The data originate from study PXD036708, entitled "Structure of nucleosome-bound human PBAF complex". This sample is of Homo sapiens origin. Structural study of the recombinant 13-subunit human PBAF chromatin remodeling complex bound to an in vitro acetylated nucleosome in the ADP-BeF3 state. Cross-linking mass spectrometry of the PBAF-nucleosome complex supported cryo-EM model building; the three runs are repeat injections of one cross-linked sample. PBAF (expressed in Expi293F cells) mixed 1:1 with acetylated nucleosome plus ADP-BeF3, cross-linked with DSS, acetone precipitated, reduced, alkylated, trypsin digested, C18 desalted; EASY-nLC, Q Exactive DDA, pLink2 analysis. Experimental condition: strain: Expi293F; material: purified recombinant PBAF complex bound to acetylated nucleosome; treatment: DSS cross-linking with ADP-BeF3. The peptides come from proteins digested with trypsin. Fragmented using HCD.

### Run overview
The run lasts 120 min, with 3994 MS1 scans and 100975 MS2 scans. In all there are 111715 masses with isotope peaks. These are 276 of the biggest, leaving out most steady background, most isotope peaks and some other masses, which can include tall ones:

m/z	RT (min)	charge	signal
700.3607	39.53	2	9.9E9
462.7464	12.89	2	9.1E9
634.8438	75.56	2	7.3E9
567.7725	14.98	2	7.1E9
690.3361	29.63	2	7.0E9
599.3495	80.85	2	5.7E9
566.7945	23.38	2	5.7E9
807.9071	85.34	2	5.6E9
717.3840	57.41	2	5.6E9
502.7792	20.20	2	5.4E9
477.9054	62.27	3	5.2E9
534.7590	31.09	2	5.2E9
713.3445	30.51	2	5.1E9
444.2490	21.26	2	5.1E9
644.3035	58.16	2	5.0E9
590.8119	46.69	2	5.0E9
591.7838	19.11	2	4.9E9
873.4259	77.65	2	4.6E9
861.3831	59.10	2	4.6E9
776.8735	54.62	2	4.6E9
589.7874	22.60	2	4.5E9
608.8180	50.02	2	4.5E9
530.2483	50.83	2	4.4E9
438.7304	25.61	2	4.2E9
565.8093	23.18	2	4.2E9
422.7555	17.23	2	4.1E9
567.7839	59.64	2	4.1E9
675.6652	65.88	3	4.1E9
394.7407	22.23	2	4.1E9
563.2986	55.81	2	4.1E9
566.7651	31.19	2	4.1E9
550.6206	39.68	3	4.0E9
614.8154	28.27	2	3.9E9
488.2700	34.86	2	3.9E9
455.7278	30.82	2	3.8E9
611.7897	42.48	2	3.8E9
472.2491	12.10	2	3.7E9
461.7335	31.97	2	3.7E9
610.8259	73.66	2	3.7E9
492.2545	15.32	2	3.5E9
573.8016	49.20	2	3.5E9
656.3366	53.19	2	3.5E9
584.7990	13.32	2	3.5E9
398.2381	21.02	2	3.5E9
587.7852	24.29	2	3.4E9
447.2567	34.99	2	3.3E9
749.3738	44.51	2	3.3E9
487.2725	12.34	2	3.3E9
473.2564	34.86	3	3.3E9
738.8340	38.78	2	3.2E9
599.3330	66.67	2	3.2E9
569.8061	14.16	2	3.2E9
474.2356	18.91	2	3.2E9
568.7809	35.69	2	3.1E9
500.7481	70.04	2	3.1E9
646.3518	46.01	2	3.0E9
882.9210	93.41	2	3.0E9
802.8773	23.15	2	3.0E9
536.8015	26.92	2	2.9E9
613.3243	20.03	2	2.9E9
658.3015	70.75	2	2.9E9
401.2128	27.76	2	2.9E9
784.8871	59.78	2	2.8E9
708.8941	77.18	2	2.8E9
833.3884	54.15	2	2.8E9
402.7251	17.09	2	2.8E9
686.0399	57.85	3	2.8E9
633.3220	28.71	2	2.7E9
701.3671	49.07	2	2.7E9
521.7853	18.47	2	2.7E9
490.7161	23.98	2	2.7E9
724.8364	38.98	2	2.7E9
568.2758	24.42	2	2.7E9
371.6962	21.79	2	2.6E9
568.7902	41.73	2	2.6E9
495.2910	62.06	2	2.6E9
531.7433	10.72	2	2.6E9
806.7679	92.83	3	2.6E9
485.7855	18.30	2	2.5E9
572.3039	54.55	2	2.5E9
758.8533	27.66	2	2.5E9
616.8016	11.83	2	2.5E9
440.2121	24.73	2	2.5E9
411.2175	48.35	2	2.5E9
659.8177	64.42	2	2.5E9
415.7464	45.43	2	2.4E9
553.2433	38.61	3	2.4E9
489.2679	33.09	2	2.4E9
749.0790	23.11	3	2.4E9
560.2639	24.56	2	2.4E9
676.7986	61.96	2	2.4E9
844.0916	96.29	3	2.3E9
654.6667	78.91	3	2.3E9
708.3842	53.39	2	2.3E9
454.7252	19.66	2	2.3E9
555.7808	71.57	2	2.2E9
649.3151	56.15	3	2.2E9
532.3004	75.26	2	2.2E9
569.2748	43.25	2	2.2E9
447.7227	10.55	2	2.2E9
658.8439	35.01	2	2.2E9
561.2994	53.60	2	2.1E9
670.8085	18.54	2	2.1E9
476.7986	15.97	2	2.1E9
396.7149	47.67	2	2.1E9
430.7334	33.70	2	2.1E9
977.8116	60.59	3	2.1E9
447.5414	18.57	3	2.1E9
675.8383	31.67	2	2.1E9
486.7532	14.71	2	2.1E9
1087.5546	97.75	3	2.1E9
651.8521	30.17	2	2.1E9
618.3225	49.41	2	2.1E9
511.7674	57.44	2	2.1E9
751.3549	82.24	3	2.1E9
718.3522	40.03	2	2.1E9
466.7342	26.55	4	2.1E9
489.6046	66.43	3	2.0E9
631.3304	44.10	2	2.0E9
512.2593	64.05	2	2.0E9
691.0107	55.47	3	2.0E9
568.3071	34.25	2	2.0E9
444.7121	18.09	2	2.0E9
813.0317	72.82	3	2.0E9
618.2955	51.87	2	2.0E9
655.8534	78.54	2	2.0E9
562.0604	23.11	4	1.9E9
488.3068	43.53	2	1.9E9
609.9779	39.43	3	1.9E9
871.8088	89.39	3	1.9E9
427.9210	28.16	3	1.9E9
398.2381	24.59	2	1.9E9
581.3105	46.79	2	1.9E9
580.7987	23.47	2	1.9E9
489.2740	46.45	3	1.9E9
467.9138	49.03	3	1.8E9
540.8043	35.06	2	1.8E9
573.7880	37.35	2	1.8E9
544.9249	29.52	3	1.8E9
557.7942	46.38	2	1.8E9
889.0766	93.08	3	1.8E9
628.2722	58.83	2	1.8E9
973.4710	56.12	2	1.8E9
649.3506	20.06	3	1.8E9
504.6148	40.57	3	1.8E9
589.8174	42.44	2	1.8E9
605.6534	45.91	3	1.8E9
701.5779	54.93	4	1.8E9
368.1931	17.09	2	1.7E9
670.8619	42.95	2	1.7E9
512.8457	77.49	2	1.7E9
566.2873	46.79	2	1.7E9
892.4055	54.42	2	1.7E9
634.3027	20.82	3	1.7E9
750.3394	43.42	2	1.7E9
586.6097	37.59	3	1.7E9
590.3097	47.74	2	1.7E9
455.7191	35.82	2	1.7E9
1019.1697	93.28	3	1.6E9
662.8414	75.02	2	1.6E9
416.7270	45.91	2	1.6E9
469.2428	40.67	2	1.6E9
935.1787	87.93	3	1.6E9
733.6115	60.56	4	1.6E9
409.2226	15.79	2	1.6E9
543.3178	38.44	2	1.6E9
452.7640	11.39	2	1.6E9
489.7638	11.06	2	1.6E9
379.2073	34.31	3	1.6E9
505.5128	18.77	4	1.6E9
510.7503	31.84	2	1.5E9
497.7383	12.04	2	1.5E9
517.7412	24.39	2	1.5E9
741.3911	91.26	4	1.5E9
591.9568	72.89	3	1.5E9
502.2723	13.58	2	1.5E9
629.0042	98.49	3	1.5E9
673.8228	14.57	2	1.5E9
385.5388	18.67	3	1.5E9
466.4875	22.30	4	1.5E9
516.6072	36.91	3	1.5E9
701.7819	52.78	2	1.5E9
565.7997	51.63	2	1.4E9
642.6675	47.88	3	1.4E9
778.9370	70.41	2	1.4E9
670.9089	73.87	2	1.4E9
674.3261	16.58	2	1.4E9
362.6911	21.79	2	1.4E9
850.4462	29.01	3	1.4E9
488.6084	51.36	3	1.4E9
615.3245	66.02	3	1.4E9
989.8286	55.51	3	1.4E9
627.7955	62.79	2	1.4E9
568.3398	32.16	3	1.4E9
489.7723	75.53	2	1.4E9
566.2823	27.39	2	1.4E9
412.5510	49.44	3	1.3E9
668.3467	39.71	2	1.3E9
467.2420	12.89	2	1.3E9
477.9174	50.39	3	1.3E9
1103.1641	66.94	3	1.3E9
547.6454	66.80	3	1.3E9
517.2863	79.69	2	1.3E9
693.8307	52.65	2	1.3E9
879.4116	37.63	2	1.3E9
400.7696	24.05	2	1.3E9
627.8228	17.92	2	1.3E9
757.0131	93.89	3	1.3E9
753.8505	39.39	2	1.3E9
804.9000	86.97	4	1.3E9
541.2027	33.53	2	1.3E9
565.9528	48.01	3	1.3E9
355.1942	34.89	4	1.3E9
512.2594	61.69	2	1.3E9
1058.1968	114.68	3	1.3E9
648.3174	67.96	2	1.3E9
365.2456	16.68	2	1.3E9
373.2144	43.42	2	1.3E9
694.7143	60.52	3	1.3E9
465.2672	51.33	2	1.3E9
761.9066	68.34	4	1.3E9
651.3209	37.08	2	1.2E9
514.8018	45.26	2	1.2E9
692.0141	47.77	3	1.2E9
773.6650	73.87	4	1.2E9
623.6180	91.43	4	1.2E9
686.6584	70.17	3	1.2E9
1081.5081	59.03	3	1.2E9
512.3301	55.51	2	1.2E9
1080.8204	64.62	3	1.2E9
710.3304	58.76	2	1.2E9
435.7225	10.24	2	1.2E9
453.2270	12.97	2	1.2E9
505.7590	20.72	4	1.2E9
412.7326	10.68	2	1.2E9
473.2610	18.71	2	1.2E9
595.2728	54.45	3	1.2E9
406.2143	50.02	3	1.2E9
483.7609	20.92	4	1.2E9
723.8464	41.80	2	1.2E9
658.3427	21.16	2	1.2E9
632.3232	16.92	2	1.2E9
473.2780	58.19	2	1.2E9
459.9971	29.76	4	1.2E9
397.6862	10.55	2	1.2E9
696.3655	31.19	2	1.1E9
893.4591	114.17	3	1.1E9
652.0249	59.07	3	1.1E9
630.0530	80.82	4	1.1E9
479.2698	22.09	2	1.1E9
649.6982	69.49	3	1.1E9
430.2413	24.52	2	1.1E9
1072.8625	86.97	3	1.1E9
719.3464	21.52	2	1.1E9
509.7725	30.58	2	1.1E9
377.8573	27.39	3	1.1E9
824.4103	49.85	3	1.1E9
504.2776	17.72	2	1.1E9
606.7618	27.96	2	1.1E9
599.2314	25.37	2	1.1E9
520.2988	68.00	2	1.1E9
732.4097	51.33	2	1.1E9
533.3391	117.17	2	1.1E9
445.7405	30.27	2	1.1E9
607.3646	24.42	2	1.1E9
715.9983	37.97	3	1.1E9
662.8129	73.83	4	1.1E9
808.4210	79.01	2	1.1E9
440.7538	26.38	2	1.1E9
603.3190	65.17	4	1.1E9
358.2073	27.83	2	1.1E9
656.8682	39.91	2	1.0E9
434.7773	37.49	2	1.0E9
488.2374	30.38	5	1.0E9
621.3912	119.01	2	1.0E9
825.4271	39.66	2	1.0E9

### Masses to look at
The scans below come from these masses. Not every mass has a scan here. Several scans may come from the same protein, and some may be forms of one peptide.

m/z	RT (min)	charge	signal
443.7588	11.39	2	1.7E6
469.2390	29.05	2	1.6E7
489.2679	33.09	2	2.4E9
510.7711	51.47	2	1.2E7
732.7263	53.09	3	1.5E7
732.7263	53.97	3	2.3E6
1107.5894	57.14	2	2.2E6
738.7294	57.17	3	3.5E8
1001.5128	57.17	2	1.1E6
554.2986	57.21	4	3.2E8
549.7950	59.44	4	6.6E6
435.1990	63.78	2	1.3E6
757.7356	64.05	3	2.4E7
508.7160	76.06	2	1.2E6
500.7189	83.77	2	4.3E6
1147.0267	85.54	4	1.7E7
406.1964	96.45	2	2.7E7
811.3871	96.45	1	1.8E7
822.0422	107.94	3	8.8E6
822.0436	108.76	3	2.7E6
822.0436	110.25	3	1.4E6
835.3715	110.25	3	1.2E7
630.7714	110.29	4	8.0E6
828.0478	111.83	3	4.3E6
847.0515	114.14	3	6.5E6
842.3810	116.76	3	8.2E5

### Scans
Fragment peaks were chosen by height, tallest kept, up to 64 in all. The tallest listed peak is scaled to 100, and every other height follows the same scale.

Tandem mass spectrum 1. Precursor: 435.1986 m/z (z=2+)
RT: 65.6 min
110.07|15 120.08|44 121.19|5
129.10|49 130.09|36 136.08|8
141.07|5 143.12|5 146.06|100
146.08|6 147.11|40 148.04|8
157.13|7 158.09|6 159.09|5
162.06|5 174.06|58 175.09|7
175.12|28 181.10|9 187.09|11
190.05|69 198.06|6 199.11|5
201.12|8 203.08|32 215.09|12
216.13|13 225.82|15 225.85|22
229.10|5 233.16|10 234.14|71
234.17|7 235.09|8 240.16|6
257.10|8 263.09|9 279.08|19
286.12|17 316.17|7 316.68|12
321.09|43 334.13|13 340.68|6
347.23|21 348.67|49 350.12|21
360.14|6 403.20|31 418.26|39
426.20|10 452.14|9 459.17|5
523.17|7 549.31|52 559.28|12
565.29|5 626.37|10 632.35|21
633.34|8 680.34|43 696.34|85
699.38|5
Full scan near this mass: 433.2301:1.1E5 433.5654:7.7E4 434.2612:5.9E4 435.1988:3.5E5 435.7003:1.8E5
Candidates:
1. (+42.01)-MM(+15.99)MALSK: 0.50
2. (+42.01)-M(+15.99)MMALSK: 0.50
The site of the modification is ambiguous.
Fragment matches, assuming the first: y1 at 147.11, y2 at 234.14, y3 at 347.23, y4 at 418.26, y5 at 549.31, y6 at 696.34, y6 2+ at 348.67, b1 at 174.06, b2 at 321.09, b3 at 452.14, b4 at 523.17, y1-H2O at 129.10, y1-NH3 at 130.09, y2-H2O at 216.13, y4-NH3 2+ at 201.12, y6-CH4SO at 632.35, y6-CH4SO 2+ at 316.68, b2-CH4SO at 257.10, b4-CH4SO at 459.17, a1 at 146.06, precursor-CH4SO 2+ at 403.20, precursor-H2O 2+ at 426.20, int(MA-CO) at 175.09, int(MA) at 203.08, int(M(+15.99)M) at 279.08, int(MAL) at 316.17, int(M(+15.99)MA) at 350.12

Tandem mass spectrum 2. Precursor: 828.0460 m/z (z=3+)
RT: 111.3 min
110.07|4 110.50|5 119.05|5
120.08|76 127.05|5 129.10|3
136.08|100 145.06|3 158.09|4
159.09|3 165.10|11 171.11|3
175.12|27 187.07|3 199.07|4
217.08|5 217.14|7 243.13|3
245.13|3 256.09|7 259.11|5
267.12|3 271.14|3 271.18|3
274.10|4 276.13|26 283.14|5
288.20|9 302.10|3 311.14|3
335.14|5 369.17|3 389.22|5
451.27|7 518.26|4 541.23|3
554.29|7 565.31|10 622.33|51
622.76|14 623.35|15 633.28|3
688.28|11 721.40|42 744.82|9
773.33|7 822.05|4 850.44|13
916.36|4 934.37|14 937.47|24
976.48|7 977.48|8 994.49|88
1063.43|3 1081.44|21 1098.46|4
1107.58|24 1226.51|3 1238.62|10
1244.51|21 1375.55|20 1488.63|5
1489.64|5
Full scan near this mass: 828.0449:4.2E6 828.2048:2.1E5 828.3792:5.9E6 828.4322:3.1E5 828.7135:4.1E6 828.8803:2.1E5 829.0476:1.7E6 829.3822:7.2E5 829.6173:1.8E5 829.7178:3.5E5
Candidates:
1. FQLEDDGEFYMIGSEVGNYLR: 0.99
Fragment matches: y1 at 175.12, y2 at 288.20, y3 at 451.27, y4 at 565.31, y5 at 622.33, y6 at 721.40, y7 at 850.44, y8 at 937.47, y9 at 994.49, y10 at 1107.58, y10 2+ at 554.29, y11 at 1238.62, b2 at 276.13, b3 at 389.22, b4 at 518.26, b5 at 633.28, b8 at 934.37, b9 at 1081.44, b10 at 1244.51, b11 at 1375.55, b12 at 1488.63, y1-NH3 at 158.09, y2-NH3 at 271.18, y9-H2O at 976.48, y9-NH3 at 977.48, b2-NH3 at 259.11, b8-H2O at 916.36, b9-H2O at 1063.43, precursor-H2O 3+ at 822.05, int(GS-H2O) at 127.05, int(GS) at 145.06, int(IG) at 171.11, int(GE) at 187.07, int(SE-H2O) at 199.07, int(SE) at 217.08, int(MI-CO) at 217.14, int(LE) at 243.13, int(MI) at 245.13, int(GSE-H2O) at 256.09, int(VGN) at 271.14, int(GSE) at 274.10, int(FY-CO) at 283.14, int(DGE) at 302.10, int(FY) at 311.14, int(GNY) at 335.14, F immonium at 120.08, Y immonium at 136.08, b12 isotope at 1489.64

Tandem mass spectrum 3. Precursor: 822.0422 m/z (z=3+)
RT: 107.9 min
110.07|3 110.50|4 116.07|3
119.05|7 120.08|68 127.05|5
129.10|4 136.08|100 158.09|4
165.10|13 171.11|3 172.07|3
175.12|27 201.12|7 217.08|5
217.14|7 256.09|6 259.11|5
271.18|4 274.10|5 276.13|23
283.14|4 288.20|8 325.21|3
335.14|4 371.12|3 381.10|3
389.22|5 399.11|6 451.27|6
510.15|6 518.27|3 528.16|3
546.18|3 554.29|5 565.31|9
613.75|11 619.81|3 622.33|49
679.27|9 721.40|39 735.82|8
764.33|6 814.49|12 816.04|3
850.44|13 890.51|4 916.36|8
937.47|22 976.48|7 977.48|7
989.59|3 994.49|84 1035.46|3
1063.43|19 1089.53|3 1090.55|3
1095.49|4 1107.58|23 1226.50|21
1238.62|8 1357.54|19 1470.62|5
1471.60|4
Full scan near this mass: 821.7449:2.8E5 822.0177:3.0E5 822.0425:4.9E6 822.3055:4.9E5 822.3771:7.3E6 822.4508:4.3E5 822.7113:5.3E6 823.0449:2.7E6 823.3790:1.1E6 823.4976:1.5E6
Candidates:
1. FQLEDD(-18.01)GEFYMIGSEVGNYLR: 0.35
2. FQLED(-18.01)DGEFYMIGSEVGNYLR: 0.35
3. FQLEDDGE(-18.01)FYMIGSEVGNYLR: 0.15
The site of the modification is ambiguous.
Fragment matches, assuming the first: y1 at 175.12, y2 at 288.20, y3 at 451.27, y4 at 565.31, y5 at 622.33, y6 at 721.40, y7 at 850.44, y8 at 937.47, y9 at 994.49, y10 at 1107.58, y10 2+ at 554.29, y11 at 1238.62, y11 2+ at 619.81, b2 at 276.13, b3 at 389.22, b4 at 518.27, b8 at 916.36, b9 at 1063.43, b10 at 1226.50, b11 at 1357.54, b12 at 1470.62, y1-NH3 at 158.09, y2-NH3 at 271.18, y9-H2O at 976.48, y10-NH3 at 1090.55, b2-NH3 at 259.11, precursor-H2O 3+ at 816.04, int(IG) at 171.11, int(GN) at 172.07, int(SE) at 217.08, int(GSE-H2O) at 256.09, int(GSE) at 274.10, int(EDD(-18.01)G) at 399.11, F immonium at 120.08, Y immonium at 136.08, y9-H2O isotope at 977.48

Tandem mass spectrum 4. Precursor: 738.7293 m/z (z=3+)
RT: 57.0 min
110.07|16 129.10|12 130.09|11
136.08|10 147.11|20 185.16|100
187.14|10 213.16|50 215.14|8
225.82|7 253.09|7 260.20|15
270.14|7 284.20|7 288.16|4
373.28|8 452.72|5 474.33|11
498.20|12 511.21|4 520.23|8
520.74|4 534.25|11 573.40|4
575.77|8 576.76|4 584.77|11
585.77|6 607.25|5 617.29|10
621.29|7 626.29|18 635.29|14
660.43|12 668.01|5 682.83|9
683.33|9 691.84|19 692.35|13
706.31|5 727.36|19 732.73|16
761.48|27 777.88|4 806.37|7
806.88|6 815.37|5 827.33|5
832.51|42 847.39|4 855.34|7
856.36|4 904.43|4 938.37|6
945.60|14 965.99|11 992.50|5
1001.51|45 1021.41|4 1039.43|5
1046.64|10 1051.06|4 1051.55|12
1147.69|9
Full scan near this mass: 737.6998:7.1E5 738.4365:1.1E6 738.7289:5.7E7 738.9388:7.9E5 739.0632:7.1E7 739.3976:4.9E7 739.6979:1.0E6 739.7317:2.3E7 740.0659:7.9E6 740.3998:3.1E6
Candidates:
1. IVASSHDHGYTTLATSVTLLK: 0.99
Fragment matches: y1 at 147.11, y2 at 260.20, y3 at 373.28, y3 2+ at 187.14, y4 at 474.33, y5 at 573.40, y6 at 660.43, y7 at 761.48, y8 at 832.51, y9 at 945.60, y10 at 1046.64, y11 at 1147.69, y18 2+ at 965.99, y19 2+ at 1001.51, y19 3+ at 668.01, b2 at 213.16, b3 at 284.20, b9 at 904.43, b9 2+ at 452.72, b10 2+ at 534.25, b11 2+ at 584.77, b12 2+ at 635.29, b13 2+ at 691.84, b14 2+ at 727.36, b15 2+ at 777.88, y1-H2O at 129.10, y1-NH3 at 130.09, y19-H2O 2+ at 992.50, b11-H2O 2+ at 575.77, b12-H2O 2+ at 626.29, b13-H2O 2+ at 682.83, a2 at 185.16, precursor-H2O 3+ at 732.73, int(TL) at 215.14, int(HD) at 253.09, int(TSV-H2O) at 270.14, int(TSV) at 288.16, H immonium at 110.07, Y immonium at 136.08, b13-H2O 2+ isotope at 683.33

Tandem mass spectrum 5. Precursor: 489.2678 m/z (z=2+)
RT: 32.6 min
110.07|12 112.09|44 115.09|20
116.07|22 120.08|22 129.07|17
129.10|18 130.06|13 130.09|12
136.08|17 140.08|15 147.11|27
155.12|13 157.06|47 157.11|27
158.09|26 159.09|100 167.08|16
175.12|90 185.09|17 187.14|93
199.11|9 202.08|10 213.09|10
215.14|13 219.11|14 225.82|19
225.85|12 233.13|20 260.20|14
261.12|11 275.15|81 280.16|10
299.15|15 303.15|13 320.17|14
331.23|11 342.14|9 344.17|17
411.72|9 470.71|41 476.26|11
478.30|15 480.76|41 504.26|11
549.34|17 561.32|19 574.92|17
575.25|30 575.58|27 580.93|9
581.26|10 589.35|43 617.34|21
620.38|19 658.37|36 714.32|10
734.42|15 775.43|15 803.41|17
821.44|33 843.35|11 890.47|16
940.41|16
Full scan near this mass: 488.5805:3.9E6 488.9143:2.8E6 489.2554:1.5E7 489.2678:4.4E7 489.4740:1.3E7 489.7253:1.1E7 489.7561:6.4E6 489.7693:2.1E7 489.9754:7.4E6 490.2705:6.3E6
Candidates:
1. RYPSLWR: 0.99
Fragment matches: y1 at 175.12, y4 at 561.32, y5 at 658.37, b2 at 320.17, b4 at 504.26, b5 at 617.34, b6 at 803.41, y1-H2O at 157.11, y1-NH3 at 158.09, y2-NH3 at 344.17, b2-NH3 at 303.15, a4 at 476.26, a5 at 589.35, a6 at 775.43, precursor-NH3 2+ at 480.76, R-NH3 immonium at 112.09, Y immonium at 136.08, W immonium at 159.09

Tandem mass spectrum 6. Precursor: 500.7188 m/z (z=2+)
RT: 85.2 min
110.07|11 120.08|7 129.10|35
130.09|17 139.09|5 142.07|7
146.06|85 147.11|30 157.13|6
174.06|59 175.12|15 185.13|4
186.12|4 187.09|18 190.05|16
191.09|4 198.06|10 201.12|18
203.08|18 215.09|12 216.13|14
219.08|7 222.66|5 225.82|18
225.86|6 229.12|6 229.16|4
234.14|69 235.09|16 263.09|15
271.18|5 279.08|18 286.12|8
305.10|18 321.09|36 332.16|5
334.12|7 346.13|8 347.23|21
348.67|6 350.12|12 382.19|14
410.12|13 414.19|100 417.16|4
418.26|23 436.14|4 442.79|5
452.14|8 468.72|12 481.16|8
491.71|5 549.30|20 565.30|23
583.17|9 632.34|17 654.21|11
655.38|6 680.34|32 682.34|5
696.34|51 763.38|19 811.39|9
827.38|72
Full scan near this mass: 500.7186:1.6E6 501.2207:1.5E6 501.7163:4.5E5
Candidates:
1. (+42.01)-MMMM(+15.99)ALSK: 0.35
2. (+42.01)-MMM(+15.99)MALSK: 0.30
3. (+42.01)-MM(+15.99)MMALSK: 0.20
4. (+42.01)-M(+15.99)MMMALSK: 0.15
The site of the modification is ambiguous.
Fragment matches, assuming the first: y1 at 147.11, y2 at 234.14, y3 at 347.23, y4 at 418.26, y5 at 565.30, y6 at 696.34, y6 2+ at 348.67, y7 at 827.38, y7 2+ at 414.19, b1 at 174.06, b2 at 305.10, b3 at 436.14, b4 at 583.17, b5 at 654.21, y1-H2O at 129.10, y1-NH3 at 130.09, y2-H2O at 216.13, y4-NH3 2+ at 201.12, y6-CH4SO at 632.34, y7-CH4SO at 763.38, y7-CH4SO 2+ at 382.19, a1 at 146.06, precursor-CH4SO 2+ at 468.72, precursor-H2O 2+ at 491.71, int(AL-CO) at 157.13, int(AL) at 185.13, int(M(+15.99)A-CO) at 191.09, int(M(+15.99)A) at 219.08, int(MM-CO) at 235.09, int(MM) at 263.09, int(MM(+15.99)) at 279.08, int(M(+15.99)AL) at 332.16, int(MM(+15.99)A) at 350.12, int(MMM(+15.99)) at 410.12, int(MMM(+15.99)A) at 481.16

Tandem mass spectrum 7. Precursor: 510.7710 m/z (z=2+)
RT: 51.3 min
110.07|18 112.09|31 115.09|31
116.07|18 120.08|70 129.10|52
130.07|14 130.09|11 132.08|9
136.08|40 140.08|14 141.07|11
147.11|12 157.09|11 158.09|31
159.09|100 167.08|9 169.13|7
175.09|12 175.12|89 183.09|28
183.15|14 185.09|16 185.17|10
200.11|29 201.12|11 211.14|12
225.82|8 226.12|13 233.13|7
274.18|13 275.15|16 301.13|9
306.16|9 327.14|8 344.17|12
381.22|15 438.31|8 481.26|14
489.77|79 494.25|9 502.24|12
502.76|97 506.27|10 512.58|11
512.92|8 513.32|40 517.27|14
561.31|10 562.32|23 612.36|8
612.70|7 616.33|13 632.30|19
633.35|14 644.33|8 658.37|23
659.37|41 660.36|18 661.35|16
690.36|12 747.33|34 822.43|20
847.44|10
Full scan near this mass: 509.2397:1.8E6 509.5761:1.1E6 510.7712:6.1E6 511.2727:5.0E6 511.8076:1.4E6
Against scan 5, the neutral mass is about 43.01 Da heavier. The peaks in common include scan 5's y1, y4 and y5.
Candidates:
1. (+43.01)-RYPSLWR: 0.85
Fragment matches: y1 at 175.12, y4 at 561.31, y5 at 658.37, b1 at 200.11, y1-NH3 at 158.09, y2-NH3 at 344.17, R-NH3 immonium at 112.09, Y immonium at 136.08, W immonium at 159.09

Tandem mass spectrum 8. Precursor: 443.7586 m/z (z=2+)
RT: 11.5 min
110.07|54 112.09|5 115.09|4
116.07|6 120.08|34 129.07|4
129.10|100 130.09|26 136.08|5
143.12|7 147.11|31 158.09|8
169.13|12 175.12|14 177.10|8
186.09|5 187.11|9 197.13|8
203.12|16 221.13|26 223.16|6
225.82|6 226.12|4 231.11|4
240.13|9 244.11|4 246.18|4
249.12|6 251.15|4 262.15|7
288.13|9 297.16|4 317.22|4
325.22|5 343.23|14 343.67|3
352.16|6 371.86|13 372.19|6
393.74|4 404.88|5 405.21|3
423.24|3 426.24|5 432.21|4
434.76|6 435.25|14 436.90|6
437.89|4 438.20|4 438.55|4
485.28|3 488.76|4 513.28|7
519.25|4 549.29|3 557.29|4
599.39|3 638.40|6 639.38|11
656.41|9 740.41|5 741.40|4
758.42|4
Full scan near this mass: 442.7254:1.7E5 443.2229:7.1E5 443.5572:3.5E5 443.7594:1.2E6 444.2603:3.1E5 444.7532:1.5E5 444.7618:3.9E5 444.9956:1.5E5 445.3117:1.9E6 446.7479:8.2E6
Candidates:
1. T(-18.01)FGQKPVK: 0.90
Fragment matches: y1 at 147.11, y2 at 246.18, y3 at 343.23, y5 at 599.39, y6 at 656.41, b2 at 231.11, b3 at 288.13, b7 at 740.41, y1-H2O at 129.10, y1-NH3 at 130.09, y3-H2O at 325.22, y6-NH3 at 639.38, a2 at 203.12, precursor-H2O 2+ at 434.76, F immonium at 120.08

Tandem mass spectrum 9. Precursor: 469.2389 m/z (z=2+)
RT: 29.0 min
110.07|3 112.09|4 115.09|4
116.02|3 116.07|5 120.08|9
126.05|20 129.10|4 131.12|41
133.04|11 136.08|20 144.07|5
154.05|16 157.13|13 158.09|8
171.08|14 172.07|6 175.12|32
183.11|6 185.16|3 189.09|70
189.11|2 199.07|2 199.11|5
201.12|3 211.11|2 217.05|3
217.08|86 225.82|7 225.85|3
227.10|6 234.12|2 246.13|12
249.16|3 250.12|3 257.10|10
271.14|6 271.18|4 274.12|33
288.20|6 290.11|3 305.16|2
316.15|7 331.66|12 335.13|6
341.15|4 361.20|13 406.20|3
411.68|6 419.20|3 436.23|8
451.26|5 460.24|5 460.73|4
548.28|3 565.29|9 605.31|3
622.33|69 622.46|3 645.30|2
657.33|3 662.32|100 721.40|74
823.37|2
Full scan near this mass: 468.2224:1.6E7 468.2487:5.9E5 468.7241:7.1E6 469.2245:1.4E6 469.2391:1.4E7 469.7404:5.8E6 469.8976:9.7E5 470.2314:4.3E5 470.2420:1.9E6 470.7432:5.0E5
Against scan 2, this peptide measures about 1544.65 Da lighter. The peaks in common include that scan's y1, y2, y3, y5 and y6.
Candidates:
1. SEVGNYLR: 0.98
Fragment matches: y1 at 175.12, y2 at 288.20, y3 at 451.26, y5 at 622.33, y6 at 721.40, y6 2+ at 361.20, b2 at 217.08, b3 at 316.15, y1-NH3 at 158.09, y2-NH3 at 271.18, y4-NH3 at 548.28, y5-NH3 at 605.31, b2-H2O at 199.07, a2 at 189.09, precursor-H2O 2+ at 460.24, precursor-NH3 2+ at 460.73, int(GN) at 172.07, int(VGN) at 271.14, int(GNY) at 335.13, R-NH3 immonium at 112.09, Y immonium at 136.08

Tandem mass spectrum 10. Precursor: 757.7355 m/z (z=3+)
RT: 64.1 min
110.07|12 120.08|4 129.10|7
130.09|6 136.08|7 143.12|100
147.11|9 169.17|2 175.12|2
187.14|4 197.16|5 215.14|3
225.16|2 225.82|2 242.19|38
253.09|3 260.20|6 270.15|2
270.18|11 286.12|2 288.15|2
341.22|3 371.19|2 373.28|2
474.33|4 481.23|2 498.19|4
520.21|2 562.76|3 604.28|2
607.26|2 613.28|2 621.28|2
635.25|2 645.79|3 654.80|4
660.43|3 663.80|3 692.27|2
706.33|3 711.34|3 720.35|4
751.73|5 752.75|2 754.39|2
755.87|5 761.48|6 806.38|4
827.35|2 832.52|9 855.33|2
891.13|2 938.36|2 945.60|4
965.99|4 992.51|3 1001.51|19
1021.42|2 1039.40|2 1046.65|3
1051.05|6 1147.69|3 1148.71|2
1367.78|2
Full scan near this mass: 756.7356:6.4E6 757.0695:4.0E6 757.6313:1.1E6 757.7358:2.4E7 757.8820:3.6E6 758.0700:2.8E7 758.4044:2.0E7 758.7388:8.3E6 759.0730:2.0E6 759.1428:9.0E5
Relative to scan 4, the neutral mass is about 57.02 Da heavier. Recurring here: that scan's y6, y7, y8, y9, y10, y11, y18 2+ and y19 2+. Shifted by that mass, divided by the ion's charge: scan 4's b2 to 270.18, b3 to 341.22, b9 2+ to 481.23, b10 2+ to 562.76, b11 2+ to 613.28.
Candidates:
1. (+57.02)-IVASSHDHGYTTLATSVTLLK: 0.85
Fragment matches: y1 at 147.11, y2 at 260.20, y3 at 373.28, y3 2+ at 187.14, y4 at 474.33, y6 at 660.43, y7 at 761.48, y8 at 832.52, y9 at 945.60, y10 at 1046.65, y11 at 1147.69, y13 at 1367.78, y18 2+ at 965.99, y19 2+ at 1001.51, y20 2+ at 1051.05, b2 at 270.18, b3 at 341.22, b9 2+ at 481.23, b10 2+ at 562.76, b11 2+ at 613.28, b12 2+ at 663.80, b13 2+ at 720.35, b14 2+ at 755.87, b15 2+ at 806.38, y1-H2O at 129.10, y1-NH3 at 130.09, y19-H2O 2+ at 992.51, b11-H2O 2+ at 604.28, b12-H2O 2+ at 654.80, b13-H2O 2+ at 711.34, a1 at 143.12, a2 at 242.19, precursor-H2O 3+ at 751.73, int(TL) at 215.14, int(HD) at 253.09, int(TSV-H2O) at 270.15, int(TSV) at 288.15, H immonium at 110.07, Y immonium at 136.08

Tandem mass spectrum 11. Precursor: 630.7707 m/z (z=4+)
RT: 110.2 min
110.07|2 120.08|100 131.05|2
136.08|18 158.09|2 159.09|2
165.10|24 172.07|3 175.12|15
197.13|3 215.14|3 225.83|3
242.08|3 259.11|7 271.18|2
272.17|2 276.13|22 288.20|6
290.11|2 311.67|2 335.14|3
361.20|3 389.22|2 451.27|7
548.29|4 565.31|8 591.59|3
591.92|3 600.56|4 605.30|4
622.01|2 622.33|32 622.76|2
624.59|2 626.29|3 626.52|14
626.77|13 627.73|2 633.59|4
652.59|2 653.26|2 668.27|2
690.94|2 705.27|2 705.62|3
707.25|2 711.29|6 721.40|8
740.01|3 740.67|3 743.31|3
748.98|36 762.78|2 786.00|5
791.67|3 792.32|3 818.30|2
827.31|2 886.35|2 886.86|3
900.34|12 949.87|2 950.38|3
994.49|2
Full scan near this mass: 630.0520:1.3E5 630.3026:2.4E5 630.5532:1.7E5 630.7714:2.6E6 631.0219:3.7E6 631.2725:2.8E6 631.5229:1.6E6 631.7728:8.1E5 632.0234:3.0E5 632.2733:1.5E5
Candidates:
1. FQLEDDGEFYMIGSEVGNYLR + a calcium ion in place of two protons (+37.947 Da) (site open): 0.40
Fragment matches: y1 at 175.12, y2 at 288.20, y3 at 451.27, y4 at 565.31, y5 at 622.33, y5 2+ at 311.67, y6 at 721.40, y6 2+ at 361.20, y9 at 994.49, b2 at 276.13, b3 at 389.22, y1-NH3 at 158.09, y2-NH3 at 271.18, y4-NH3 at 548.29, y5-NH3 at 605.30, b2-NH3 at 259.11, precursor-NH3 4+ at 626.52, int(GN) at 172.07, int(GNY) at 335.14, F immonium at 120.08, Y immonium at 136.08, precursor-NH3 4+ isotope at 626.77

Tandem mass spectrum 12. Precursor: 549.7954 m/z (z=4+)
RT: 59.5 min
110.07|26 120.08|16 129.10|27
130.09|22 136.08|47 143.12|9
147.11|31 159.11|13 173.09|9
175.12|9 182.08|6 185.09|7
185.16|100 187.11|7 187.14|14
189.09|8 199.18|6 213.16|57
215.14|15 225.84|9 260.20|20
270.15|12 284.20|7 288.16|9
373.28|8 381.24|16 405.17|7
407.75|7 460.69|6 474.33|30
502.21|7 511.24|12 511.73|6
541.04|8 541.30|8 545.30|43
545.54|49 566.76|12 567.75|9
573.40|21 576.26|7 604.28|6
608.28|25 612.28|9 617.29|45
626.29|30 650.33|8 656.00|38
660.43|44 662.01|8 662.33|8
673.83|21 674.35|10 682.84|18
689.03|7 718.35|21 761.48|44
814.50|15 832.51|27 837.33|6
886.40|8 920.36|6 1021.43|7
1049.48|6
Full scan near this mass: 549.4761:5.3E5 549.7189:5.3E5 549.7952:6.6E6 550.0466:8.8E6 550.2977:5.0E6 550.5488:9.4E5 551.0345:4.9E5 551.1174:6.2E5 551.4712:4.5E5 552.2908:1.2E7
Candidates:
1. IVASSHD(-18.01)HGYTTLATSVTLLK: 0.30
2. IVAS(-18.01)SHDHGYTTLATSVTLLK: 0.25
3. IVASS(-18.01)HDHGYTTLATSVTLLK: 0.25
4. IVASSHDHGYT(-18.01)TLATSVTLLK: 0.05
The site of the modification is ambiguous.
Fragment matches, assuming the first: y1 at 147.11, y2 at 260.20, y3 at 373.28, y3 2+ at 187.14, y4 at 474.33, y5 at 573.40, y6 at 660.43, y7 at 761.48, y7 2+ at 381.24, y8 at 832.51, y19 3+ at 662.01, b2 at 213.16, b3 at 284.20, b9 at 886.40, b10 at 1049.48, b12 2+ at 626.29, b13 2+ at 682.84, b14 2+ at 718.35, y1-H2O at 129.10, y1-NH3 at 130.09, y8-H2O at 814.50, y8-H2O 2+ at 407.75, b11-H2O 2+ at 566.76, b12-H2O 2+ at 617.29, b13-H2O 2+ at 673.83, a2 at 185.16, precursor-H2O 4+ at 545.30, precursor-NH3 4+ at 545.54, int(SV-CO) at 159.11, int(AT) at 173.09, int(SV) at 187.11, int(TS) at 189.09, int(TL) at 215.14, int(TSV-H2O) at 270.15, int(TSV) at 288.16, H immonium at 110.07, Y immonium at 136.08

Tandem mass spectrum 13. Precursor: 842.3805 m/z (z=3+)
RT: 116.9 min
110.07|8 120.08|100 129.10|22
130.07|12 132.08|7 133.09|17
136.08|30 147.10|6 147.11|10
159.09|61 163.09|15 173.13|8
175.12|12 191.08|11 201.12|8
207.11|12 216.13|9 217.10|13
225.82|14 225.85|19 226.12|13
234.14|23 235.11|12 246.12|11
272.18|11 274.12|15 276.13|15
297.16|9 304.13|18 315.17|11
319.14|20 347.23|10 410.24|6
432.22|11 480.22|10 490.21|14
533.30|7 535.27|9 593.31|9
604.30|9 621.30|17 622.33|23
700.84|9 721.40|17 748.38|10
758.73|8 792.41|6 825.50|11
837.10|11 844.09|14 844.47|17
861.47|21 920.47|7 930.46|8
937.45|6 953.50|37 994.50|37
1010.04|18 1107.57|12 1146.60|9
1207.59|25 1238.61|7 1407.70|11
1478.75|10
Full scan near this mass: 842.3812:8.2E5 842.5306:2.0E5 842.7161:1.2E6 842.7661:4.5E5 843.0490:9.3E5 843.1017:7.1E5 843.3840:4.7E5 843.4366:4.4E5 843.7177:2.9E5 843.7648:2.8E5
Candidates:
1. (+43.01)-FQLEDDGEFYMIGSEVGNYLR: 0.40
Fragment matches: y1 at 175.12, y5 at 622.33, y6 at 721.40, y9 at 994.50, y10 at 1107.57, y11 at 1238.61, b1 at 191.08, b2 at 319.14, b3 at 432.22, a1 at 163.09, F immonium at 120.08, Y immonium at 136.08

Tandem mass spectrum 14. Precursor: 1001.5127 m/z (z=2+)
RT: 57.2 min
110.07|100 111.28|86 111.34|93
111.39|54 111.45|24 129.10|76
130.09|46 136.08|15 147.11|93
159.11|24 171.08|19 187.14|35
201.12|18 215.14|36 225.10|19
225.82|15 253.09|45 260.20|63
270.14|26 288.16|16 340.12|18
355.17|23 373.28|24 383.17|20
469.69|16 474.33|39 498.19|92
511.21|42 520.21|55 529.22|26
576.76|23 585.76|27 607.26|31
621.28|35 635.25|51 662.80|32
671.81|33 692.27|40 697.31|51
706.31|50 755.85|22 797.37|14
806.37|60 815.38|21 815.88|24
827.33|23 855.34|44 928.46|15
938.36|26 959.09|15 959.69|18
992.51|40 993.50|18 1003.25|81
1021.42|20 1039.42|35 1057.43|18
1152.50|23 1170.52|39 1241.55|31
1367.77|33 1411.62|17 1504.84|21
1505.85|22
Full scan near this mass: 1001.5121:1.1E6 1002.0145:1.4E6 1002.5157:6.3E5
Relative to scan 4, the neutral mass is about 212.16 Da lighter. The two peak together, so the shorter may have broken off the longer in the ion source. The peaks in common include scan 4's y1, y2, y3 and y4. Moved by the same mass, divided by the ion's charge: that scan's b9 to 692.27 (b7 here), b12 2+ to 529.22 (b10 2+ here), b13 2+ to 585.76 (b11 2+ here), b14 2+ to 621.28 (b12 2+ here), b15 2+ to 671.81 (b13 2+ here).
Candidates:
1. ASSHDHGYTTLATSVTLLK: 0.99
Fragment matches: y1 at 147.11, y2 at 260.20, y3 at 373.28, y4 at 474.33, y13 at 1367.77, y14 at 1504.84, b4 at 383.17, b5 at 498.19, b6 at 635.25, b7 at 692.27, b8 at 855.34, b10 at 1057.43, b10 2+ at 529.22, b11 at 1170.52, b11 2+ at 585.76, b12 at 1241.55, b12 2+ at 621.28, b13 2+ at 671.81, b16 2+ at 815.38, b18 2+ at 928.46, y1-H2O at 129.10, y1-NH3 at 130.09, b9-H2O 2+ at 469.69, b10-H2O at 1039.42, b10-H2O 2+ at 520.21, b11-H2O at 1152.50, b11-H2O 2+ at 576.76, b13-H2O 2+ at 662.80, b14-H2O at 1411.62, b14-H2O 2+ at 706.31, b15-H2O 2+ at 755.85, b16-H2O 2+ at 806.37, a4 at 355.17, a6 at 607.26, precursor-H2O 2+ at 992.51, int(TL-CO) at 187.14, int(VT) at 201.12, int(TL) at 215.14, int(SH) at 225.10, int(HD) at 253.09, int(TSV-H2O) at 270.14, int(TSV) at 288.16, int(SHD) at 340.12, H immonium at 110.07, Y immonium at 136.08, b16 2+ isotope at 815.88, y14 isotope at 1505.85

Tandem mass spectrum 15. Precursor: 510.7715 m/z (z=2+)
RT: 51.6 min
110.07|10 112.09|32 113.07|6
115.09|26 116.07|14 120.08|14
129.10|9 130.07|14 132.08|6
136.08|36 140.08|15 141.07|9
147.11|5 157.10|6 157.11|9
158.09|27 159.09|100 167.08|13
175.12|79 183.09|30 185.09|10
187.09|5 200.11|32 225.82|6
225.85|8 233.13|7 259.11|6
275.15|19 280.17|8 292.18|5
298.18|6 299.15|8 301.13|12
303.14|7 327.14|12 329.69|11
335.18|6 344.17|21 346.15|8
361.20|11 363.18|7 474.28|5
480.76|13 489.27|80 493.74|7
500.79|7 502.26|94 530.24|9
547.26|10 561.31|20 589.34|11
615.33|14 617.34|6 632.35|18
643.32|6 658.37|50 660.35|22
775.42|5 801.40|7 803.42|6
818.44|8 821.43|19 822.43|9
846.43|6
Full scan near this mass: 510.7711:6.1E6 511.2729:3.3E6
The same precursor as scan 7 and at about the same time. Recurring here: that scan's b1, y1, y4 and y5.
Candidates:
1. (+43.01)-RYPSLWR: 0.90
Fragment matches: y1 at 175.12, y2 at 361.20, y3 at 474.28, y4 at 561.31, y5 at 658.37, y5 2+ at 329.69, y6 at 821.43, b1 at 200.11, b2 at 363.18, b4 at 547.26, b5 at 660.35, b6 at 846.43, y1-NH3 at 158.09, y2-NH3 at 344.17, y6-H2O at 803.42, b2-NH3 at 346.15, b4-NH3 at 530.24, b5-NH3 at 643.32, a2 at 335.18, a5 at 632.35, precursor-NH3 2+ at 502.26, int(PS-CO) at 157.10, int(PS-H2O) at 167.08, int(PS) at 185.09, int(PSL-H2O) at 280.17, int(PSL) at 298.18, R-NH3 immonium at 112.09, Y immonium at 136.08, W immonium at 159.09

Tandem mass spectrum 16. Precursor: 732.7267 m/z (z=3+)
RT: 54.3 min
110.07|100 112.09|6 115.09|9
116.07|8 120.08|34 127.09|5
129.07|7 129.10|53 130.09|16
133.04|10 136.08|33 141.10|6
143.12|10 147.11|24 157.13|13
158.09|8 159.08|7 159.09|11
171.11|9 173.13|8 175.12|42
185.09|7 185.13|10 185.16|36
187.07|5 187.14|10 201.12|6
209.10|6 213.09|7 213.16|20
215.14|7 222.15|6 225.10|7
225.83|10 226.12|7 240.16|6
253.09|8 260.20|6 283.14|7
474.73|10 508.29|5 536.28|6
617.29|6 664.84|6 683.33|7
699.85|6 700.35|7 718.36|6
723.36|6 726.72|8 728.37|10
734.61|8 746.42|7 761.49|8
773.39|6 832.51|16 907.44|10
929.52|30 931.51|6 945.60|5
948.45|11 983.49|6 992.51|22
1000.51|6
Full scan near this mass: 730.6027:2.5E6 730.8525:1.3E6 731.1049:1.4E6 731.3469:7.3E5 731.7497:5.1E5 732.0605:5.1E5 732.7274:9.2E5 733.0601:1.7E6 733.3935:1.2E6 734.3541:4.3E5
Candidates:
1. IVASSHD(-18.01)HGYTTLATSVTLLK: 0.10
2. IVASSHDHGYT(-18.01)TLATSVTLLK: 0.05
3. IVASSHDHGYTT(-18.01)LATSVTLLK: 0.05
4. IVASS(-18.01)HDHGYTTLATSVTLLK: 0.05
The site of the modification is ambiguous.
Fragment matches, assuming the first: y1 at 147.11, y2 at 260.20, y3 2+ at 187.14, y8 at 832.51, y9 at 945.60, y19 2+ at 992.51, b2 at 213.16, b14 2+ at 718.36, y1-H2O at 129.10, y1-NH3 at 130.09, y19-H2O 2+ at 983.49, b12-H2O 2+ at 617.29, a2 at 185.16, precursor-H2O 3+ at 726.72, H immonium at 110.07, Y immonium at 136.08

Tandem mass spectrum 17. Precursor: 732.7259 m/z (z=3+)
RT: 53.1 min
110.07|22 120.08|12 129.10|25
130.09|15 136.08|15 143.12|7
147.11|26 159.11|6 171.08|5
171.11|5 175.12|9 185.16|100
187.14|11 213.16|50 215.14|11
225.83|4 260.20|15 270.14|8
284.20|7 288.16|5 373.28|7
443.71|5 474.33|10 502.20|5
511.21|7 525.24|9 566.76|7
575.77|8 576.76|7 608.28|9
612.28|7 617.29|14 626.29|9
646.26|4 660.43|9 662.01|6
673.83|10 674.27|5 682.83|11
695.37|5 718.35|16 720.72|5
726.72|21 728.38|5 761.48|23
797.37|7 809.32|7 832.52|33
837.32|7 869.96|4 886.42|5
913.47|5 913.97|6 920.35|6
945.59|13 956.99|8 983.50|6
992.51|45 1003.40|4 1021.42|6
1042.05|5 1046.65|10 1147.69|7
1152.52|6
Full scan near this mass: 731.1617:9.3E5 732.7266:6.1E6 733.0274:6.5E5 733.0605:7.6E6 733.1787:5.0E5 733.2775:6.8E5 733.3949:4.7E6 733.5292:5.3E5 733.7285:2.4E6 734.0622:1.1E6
Relative to scan 4, this peptide measures about 18.01 Da lighter. Recurring here: scan 4's y3 2+, y4, y6, y7, y8, y9, y10 and y11. Moved by the same mass, divided by the ion's charge: that scan's b9 to 886.42, b9 2+ to 443.71, b10 2+ to 525.24, b11 2+ to 575.77, b12 2+ to 626.29.
Candidates:
1. IVASSHD(-18.01)HGYTTLATSVTLLK: 0.75
2. IVASS(-18.01)HDHGYTTLATSVTLLK: 0.10
The site of the modification is ambiguous.
Fragment matches, assuming the first: y1 at 147.11, y2 at 260.20, y3 at 373.28, y3 2+ at 187.14, y4 at 474.33, y6 at 660.43, y7 at 761.48, y8 at 832.52, y9 at 945.59, y10 at 1046.65, y11 at 1147.69, y16 2+ at 869.96, y17 2+ at 913.47, y18 2+ at 956.99, y19 2+ at 992.51, y19 3+ at 662.01, y20 2+ at 1042.05, b2 at 213.16, b3 at 284.20, b9 at 886.42, b9 2+ at 443.71, b10 2+ at 525.24, b11 2+ at 575.77, b12 2+ at 626.29, b13 2+ at 682.83, b14 2+ at 718.35, y1-H2O at 129.10, y1-NH3 at 130.09, y19-H2O 2+ at 983.50, b11-H2O 2+ at 566.76, b12-H2O 2+ at 617.29, b13-H2O 2+ at 673.83, a2 at 185.16, precursor-H2O 3+ at 726.72, int(VA-CO) at 143.12, int(VA) at 171.11, int(TL) at 215.14, int(TSV-H2O) at 270.14, int(TSV) at 288.16, H immonium at 110.07, Y immonium at 136.08, y17 2+ isotope at 913.97

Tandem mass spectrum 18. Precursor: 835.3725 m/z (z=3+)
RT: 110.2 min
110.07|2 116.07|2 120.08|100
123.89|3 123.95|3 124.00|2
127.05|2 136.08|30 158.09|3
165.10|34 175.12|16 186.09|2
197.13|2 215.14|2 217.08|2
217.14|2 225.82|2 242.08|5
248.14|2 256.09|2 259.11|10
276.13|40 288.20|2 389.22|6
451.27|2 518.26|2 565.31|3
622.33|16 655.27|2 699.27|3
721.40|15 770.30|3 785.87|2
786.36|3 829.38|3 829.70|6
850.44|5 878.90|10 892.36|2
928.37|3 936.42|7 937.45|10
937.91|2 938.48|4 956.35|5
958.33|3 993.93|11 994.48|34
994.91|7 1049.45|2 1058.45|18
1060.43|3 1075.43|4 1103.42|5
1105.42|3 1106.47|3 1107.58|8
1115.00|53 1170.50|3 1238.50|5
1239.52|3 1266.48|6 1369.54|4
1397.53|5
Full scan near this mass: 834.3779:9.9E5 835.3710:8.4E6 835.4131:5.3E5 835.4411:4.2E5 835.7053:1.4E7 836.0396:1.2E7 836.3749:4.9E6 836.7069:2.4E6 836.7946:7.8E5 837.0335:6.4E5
Compared with scan 2, the neutral mass is about 21.98 Da heavier. Shared peaks include scan 2's y2, y3, y4, y5, y6, y7, y9 and y10. Shifted by that mass: that scan's b5 to 655.27, b8 to 956.35, b9 to 1103.42, b10 to 1266.48, b11 to 1397.53.
Candidates:
1. FQLEDDGEFYMIGSEVGNYLR + a sodium ion in place of a proton (+21.982 Da) (site open): 0.90
Fragment matches: y1 at 175.12, y2 at 288.20, y3 at 451.27, y4 at 565.31, y5 at 622.33, y6 at 721.40, y7 at 850.44, y9 at 994.48, y10 at 1107.58, y17 2+ at 993.93, y18 2+ at 1058.45, y19 2+ at 1115.00, b2 at 276.13, b3 at 389.22, b4 at 518.26, b5 at 655.27, b6 at 770.30, b8 at 956.35, b9 at 1103.42, b10 at 1266.48, b11 at 1397.53, y1-NH3 at 158.09, y18-H2O 2+ at 1049.45, y19-NH3 2+ at 1106.47, y20-NH3 2+ at 1170.50, b2-NH3 at 259.11, a2 at 248.14, a8 at 928.37, a9 at 1075.43, a10 at 1238.50, a11 at 1369.54, precursor-H2O 3+ at 829.38, precursor-NH3 3+ at 829.70, int(SE) at 217.08, F immonium at 120.08, Y immonium at 136.08

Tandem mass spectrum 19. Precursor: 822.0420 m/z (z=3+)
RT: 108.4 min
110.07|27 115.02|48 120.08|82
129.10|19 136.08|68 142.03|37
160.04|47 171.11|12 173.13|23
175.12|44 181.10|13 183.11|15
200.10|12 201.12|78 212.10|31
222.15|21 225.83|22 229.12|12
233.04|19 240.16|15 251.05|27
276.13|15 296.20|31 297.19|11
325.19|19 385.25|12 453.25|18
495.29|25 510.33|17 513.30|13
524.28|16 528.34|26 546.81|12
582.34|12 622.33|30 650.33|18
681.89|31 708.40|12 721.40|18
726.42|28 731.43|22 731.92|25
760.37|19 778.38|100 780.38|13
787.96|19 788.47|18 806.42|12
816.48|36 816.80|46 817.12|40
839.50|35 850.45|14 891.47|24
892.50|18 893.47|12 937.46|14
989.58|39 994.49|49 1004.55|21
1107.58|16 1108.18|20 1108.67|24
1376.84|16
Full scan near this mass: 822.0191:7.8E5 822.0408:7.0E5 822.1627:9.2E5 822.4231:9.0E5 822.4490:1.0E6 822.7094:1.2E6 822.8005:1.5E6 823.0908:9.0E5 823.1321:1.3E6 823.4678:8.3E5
Candidates:
1. FQLEDD(-18.01)GEFYMIGSEVGNYLR: 0.10
2. FQLED(-18.01)DGEFYMIGSEVGNYLR: 0.10
3. FQLEDDGE(-18.01)FYMIGSEVGNYLR: 0.05
4. FQLE(-18.01)DDGEFYMIGSEVGNYLR: 0.05
The site of the modification is ambiguous.
Fragment matches, assuming the first: y1 at 175.12, y5 at 622.33, y6 at 721.40, y7 at 850.45, y8 at 937.46, y9 at 994.49, y10 at 1107.58, b2 at 276.13, F immonium at 120.08, Y immonium at 136.08

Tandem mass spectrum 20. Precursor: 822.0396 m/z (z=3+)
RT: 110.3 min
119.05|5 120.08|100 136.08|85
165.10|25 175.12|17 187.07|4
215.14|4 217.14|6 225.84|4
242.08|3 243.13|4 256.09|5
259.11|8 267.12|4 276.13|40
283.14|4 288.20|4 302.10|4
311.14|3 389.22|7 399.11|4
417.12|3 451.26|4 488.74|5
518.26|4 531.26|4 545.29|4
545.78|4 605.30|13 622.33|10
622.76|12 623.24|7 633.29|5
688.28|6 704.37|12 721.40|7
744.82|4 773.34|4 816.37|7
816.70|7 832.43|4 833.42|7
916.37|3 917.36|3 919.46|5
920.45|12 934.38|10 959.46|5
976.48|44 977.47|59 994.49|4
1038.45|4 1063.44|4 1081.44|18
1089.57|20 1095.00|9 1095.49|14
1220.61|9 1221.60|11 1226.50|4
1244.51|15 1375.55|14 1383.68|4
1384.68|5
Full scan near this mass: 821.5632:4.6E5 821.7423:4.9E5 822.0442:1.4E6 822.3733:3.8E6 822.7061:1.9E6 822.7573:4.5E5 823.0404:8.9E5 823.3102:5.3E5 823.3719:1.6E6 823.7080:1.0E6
Relative to scan 2, this peptide measures about 18.02 Da lighter. The peaks in common include that scan's b9, b10, b11, y1, y2, y3, y5 and y6. Moved by the same mass, divided by the ion's charge: that scan's y8 to 919.46, y9 to 976.48, y10 to 1089.57, y10 2+ to 545.29, y11 to 1220.61.
Candidates:
1. FQLEDDGEFYMIGS(-18.01)EVGNYLR: 0.50
2. FQLEDDGEFYMIGSE(-18.01)VGNYLR: 0.40
The site of the modification is ambiguous.
Fragment matches, assuming the first: y1 at 175.12, y2 at 288.20, y3 at 451.26, y5 at 622.33, y6 at 721.40, y8 at 919.46, y9 at 976.48, y9 2+ at 488.74, y10 at 1089.57, y10 2+ at 545.29, y11 at 1220.61, y12 at 1383.68, y18 2+ at 1038.45, y19 2+ at 1095.00, b2 at 276.13, b3 at 389.22, b4 at 518.26, b5 at 633.29, b8 at 934.38, b9 at 1081.44, b10 at 1244.51, b11 at 1375.55, y5-NH3 at 605.30, y6-NH3 at 704.37, y7-H2O at 832.43, y7-NH3 at 833.42, y9-NH3 at 959.46, b2-NH3 at 259.11, b8-H2O at 916.37, b8-NH3 at 917.36, b9-H2O at 1063.44, b10-H2O at 1226.50, precursor-NH3 3+ at 816.37, int(GE) at 187.07, int(LE-CO) at 215.14, int(LE) at 243.13, int(GS(-18.01)E) at 256.09, int(FY-CO) at 283.14, int(DGE) at 302.10, int(FY) at 311.14, int(EDDG) at 417.12, F immonium at 120.08, Y immonium at 136.08, y12 isotope at 1384.68

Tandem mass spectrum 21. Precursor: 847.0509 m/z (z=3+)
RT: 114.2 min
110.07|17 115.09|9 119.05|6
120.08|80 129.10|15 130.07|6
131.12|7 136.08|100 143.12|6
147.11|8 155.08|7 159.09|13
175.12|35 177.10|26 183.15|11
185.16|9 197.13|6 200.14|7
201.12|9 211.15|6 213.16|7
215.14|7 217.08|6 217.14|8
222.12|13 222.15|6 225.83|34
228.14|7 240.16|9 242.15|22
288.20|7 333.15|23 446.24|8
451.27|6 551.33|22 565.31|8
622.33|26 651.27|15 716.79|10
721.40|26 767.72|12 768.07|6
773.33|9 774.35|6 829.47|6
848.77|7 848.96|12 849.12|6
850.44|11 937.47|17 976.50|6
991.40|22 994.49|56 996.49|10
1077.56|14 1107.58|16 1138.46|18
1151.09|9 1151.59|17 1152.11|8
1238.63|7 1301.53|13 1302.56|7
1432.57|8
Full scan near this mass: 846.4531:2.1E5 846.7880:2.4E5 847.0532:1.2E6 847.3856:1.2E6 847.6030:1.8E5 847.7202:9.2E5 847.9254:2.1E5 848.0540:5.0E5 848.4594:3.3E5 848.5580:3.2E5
Against scan 2, the neutral mass is about 57.01 Da heavier. Recurring here: that scan's y4, y5, y6, y7, y8, y9, y10 and y11. Moved by the same mass: scan 2's b2 to 333.15, b3 to 446.24, b8 to 991.40, b9 to 1138.46, b10 to 1301.53.
Candidates:
1. (+57.02)-FQLEDDGEFYMIGSEVGNYLR: 0.55
Fragment matches: y1 at 175.12, y2 at 288.20, y3 at 451.27, y4 at 565.31, y5 at 622.33, y6 at 721.40, y7 at 850.44, y8 at 937.47, y9 at 994.49, y10 at 1107.58, y11 at 1238.63, b2 at 333.15, b3 at 446.24, b8 at 991.40, b9 at 1138.46, b10 at 1301.53, b11 at 1432.57, y9-H2O at 976.50, a1 at 177.10, int(SE) at 217.08, int(QL) at 242.15, F immonium at 120.08, Y immonium at 136.08

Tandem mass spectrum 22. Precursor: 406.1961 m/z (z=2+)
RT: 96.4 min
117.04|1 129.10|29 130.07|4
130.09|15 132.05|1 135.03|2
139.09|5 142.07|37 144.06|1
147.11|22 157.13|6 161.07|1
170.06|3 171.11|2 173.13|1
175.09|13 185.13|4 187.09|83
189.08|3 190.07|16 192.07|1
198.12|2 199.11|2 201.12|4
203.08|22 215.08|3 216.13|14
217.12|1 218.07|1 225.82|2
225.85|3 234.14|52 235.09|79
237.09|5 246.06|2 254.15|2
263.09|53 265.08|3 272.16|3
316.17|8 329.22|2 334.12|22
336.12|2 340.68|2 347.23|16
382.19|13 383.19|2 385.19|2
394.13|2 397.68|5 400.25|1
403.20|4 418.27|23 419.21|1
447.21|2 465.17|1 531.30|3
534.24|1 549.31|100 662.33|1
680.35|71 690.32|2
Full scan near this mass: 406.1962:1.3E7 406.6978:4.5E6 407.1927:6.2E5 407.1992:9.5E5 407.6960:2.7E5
Candidates:
1. MMMALSK: 0.99
Fragment matches: y1 at 147.11, y2 at 234.14, y3 at 347.23, y4 at 418.27, y5 at 549.31, y6 at 680.35, y6 2+ at 340.68, b2 at 263.09, b3 at 394.13, b4 at 465.17, y1-H2O at 129.10, y1-NH3 at 130.09, y2-H2O at 216.13, y2-NH3 at 217.12, y3-H2O at 329.22, y4-H2O at 400.25, y4-NH3 2+ at 201.12, y5-H2O at 531.30, y6-H2O at 662.33, a2 at 235.09, precursor-NH3 2+ at 397.68, int(AL-CO) at 157.13, int(MA-CO) at 175.09, int(AL) at 185.13, int(MA) at 203.08, int(ALS-H2O) at 254.15, int(ALS) at 272.16, int(MAL) at 316.17, int(MMA) at 334.12, int(MALS) at 403.20, int(MMAL) at 447.21

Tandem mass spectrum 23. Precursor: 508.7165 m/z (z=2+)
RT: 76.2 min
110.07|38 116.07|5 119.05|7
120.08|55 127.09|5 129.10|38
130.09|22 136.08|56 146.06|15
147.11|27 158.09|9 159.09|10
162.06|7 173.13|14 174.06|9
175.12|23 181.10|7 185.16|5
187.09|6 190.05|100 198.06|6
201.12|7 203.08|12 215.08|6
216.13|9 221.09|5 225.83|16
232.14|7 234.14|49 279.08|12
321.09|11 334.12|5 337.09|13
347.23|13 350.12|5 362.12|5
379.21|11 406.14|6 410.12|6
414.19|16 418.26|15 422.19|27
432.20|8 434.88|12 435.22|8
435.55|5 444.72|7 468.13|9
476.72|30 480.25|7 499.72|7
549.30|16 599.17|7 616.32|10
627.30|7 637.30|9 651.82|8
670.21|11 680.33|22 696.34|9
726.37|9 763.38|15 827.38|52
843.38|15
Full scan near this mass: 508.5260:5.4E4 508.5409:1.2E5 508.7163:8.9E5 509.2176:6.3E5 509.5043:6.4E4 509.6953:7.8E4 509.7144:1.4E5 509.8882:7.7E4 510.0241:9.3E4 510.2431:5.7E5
Candidates:
1. (+42.01)-M(+15.99)M(+15.99)MMALSK: 0.35
2. (+42.01)-M(+15.99)MM(+15.99)MALSK: 0.35
3. (+42.01)-MM(+15.99)M(+15.99)MALSK: 0.30
The site of the modification is ambiguous.
Fragment matches, assuming the first: y1 at 147.11, y2 at 234.14, y3 at 347.23, y4 at 418.26, y5 at 549.30, y7 at 827.38, y7 2+ at 414.19, b1 at 190.05, b2 at 337.09, b3 at 468.13, b4 at 599.17, b5 at 670.21, y1-H2O at 129.10, y1-NH3 at 130.09, y2-H2O at 216.13, y4-NH3 2+ at 201.12, y7-CH4SO at 763.38, a1 at 162.06, precursor-CH4SO 2+ at 476.72, precursor-H2O 2+ at 499.72, int(MMA) at 334.12, int(M(+15.99)MM) at 410.12

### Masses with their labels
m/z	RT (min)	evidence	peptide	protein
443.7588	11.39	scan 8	T(-18.01)FGQKPVK	SMARCB1
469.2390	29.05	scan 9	SEVGNYLR	SMARCB1
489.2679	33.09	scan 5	RYPSLWR	SMARCB1
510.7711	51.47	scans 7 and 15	(+43.01)-RYPSLWR	SMARCB1
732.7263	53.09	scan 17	IVASSHD(-18.01)HGYTTLATSVTLLK (site uncertain)	a variant or close relative of SMARCB1
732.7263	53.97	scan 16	IVASSHD(-18.01)HGYTTLATSVTLLK (only a guess)	a variant or close relative of SMARCB1, if the peptide is right
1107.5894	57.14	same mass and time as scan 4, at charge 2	IVASSHDHGYTTLATSVTLLK	a variant or close relative of SMARCB1
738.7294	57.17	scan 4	IVASSHDHGYTTLATSVTLLK	a variant or close relative of SMARCB1
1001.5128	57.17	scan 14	ASSHDHGYTTLATSVTLLK	a variant or close relative of SMARCB1
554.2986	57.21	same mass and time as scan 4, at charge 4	IVASSHDHGYTTLATSVTLLK	a variant or close relative of SMARCB1
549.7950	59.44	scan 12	IVASSHD(-18.01)HGYTTLATSVTLLK (only a guess)	a variant or close relative of SMARCB1, if the peptide is right
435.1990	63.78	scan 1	(+42.01)-MM(+15.99)MALSK (site uncertain)	SMARCB1
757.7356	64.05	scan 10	(+57.02)-IVASSHDHGYTTLATSVTLLK	a variant or close relative of SMARCB1
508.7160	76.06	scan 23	(+42.01)-M(+15.99)M(+15.99)MMALSK (site uncertain)	SMARCB1
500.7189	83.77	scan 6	(+42.01)-MMMM(+15.99)ALSK (site uncertain)	SMARCB1
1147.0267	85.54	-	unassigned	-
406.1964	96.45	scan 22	MMMALSK	SMARCB1
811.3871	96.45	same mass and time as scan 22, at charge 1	MMMALSK	SMARCB1
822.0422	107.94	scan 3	FQLEDD(-18.01)GEFYMIGSEVGNYLR (site uncertain)	SMARCB1
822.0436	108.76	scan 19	FQLEDD(-18.01)GEFYMIGSEVGNYLR (only a guess)	SMARCB1, if the peptide is right
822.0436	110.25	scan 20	FQLEDDGEFYMIGS(-18.01)EVGNYLR (site uncertain)	SMARCB1
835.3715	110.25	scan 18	FQLEDDGEFYMIGSEVGNYLR, carrying a sodium ion in place of a proton (+21.982 Da) at an undetermined site	SMARCB1
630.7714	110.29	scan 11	FQLEDDGEFYMIGSEVGNYLR with a calcium ion in place of two protons (+37.947 Da) (unlocalised) (only a guess)	SMARCB1, if the peptide is right
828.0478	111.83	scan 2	FQLEDDGEFYMIGSEVGNYLR	SMARCB1
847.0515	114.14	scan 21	(+57.02)-FQLEDDGEFYMIGSEVGNYLR (uncertain)	SMARCB1, if the peptide is right
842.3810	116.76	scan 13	(+43.01)-FQLEDDGEFYMIGSEVGNYLR (only a guess)	SMARCB1, if the peptide is right

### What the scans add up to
- Scans 1, 2, 3, 4, 5, 6, 7, 8, 9, 10, 14, 15, 17, 18, 20, 22 and 23: 8 peptides of SWI/SNF-related matrix-associated actin-dependent regulator of chromatin subfamily B member 1 (SMARCB1, Q12824) or of its close relatives. Scans 11, 12, 13, 16, 19 and 21 may belong here too.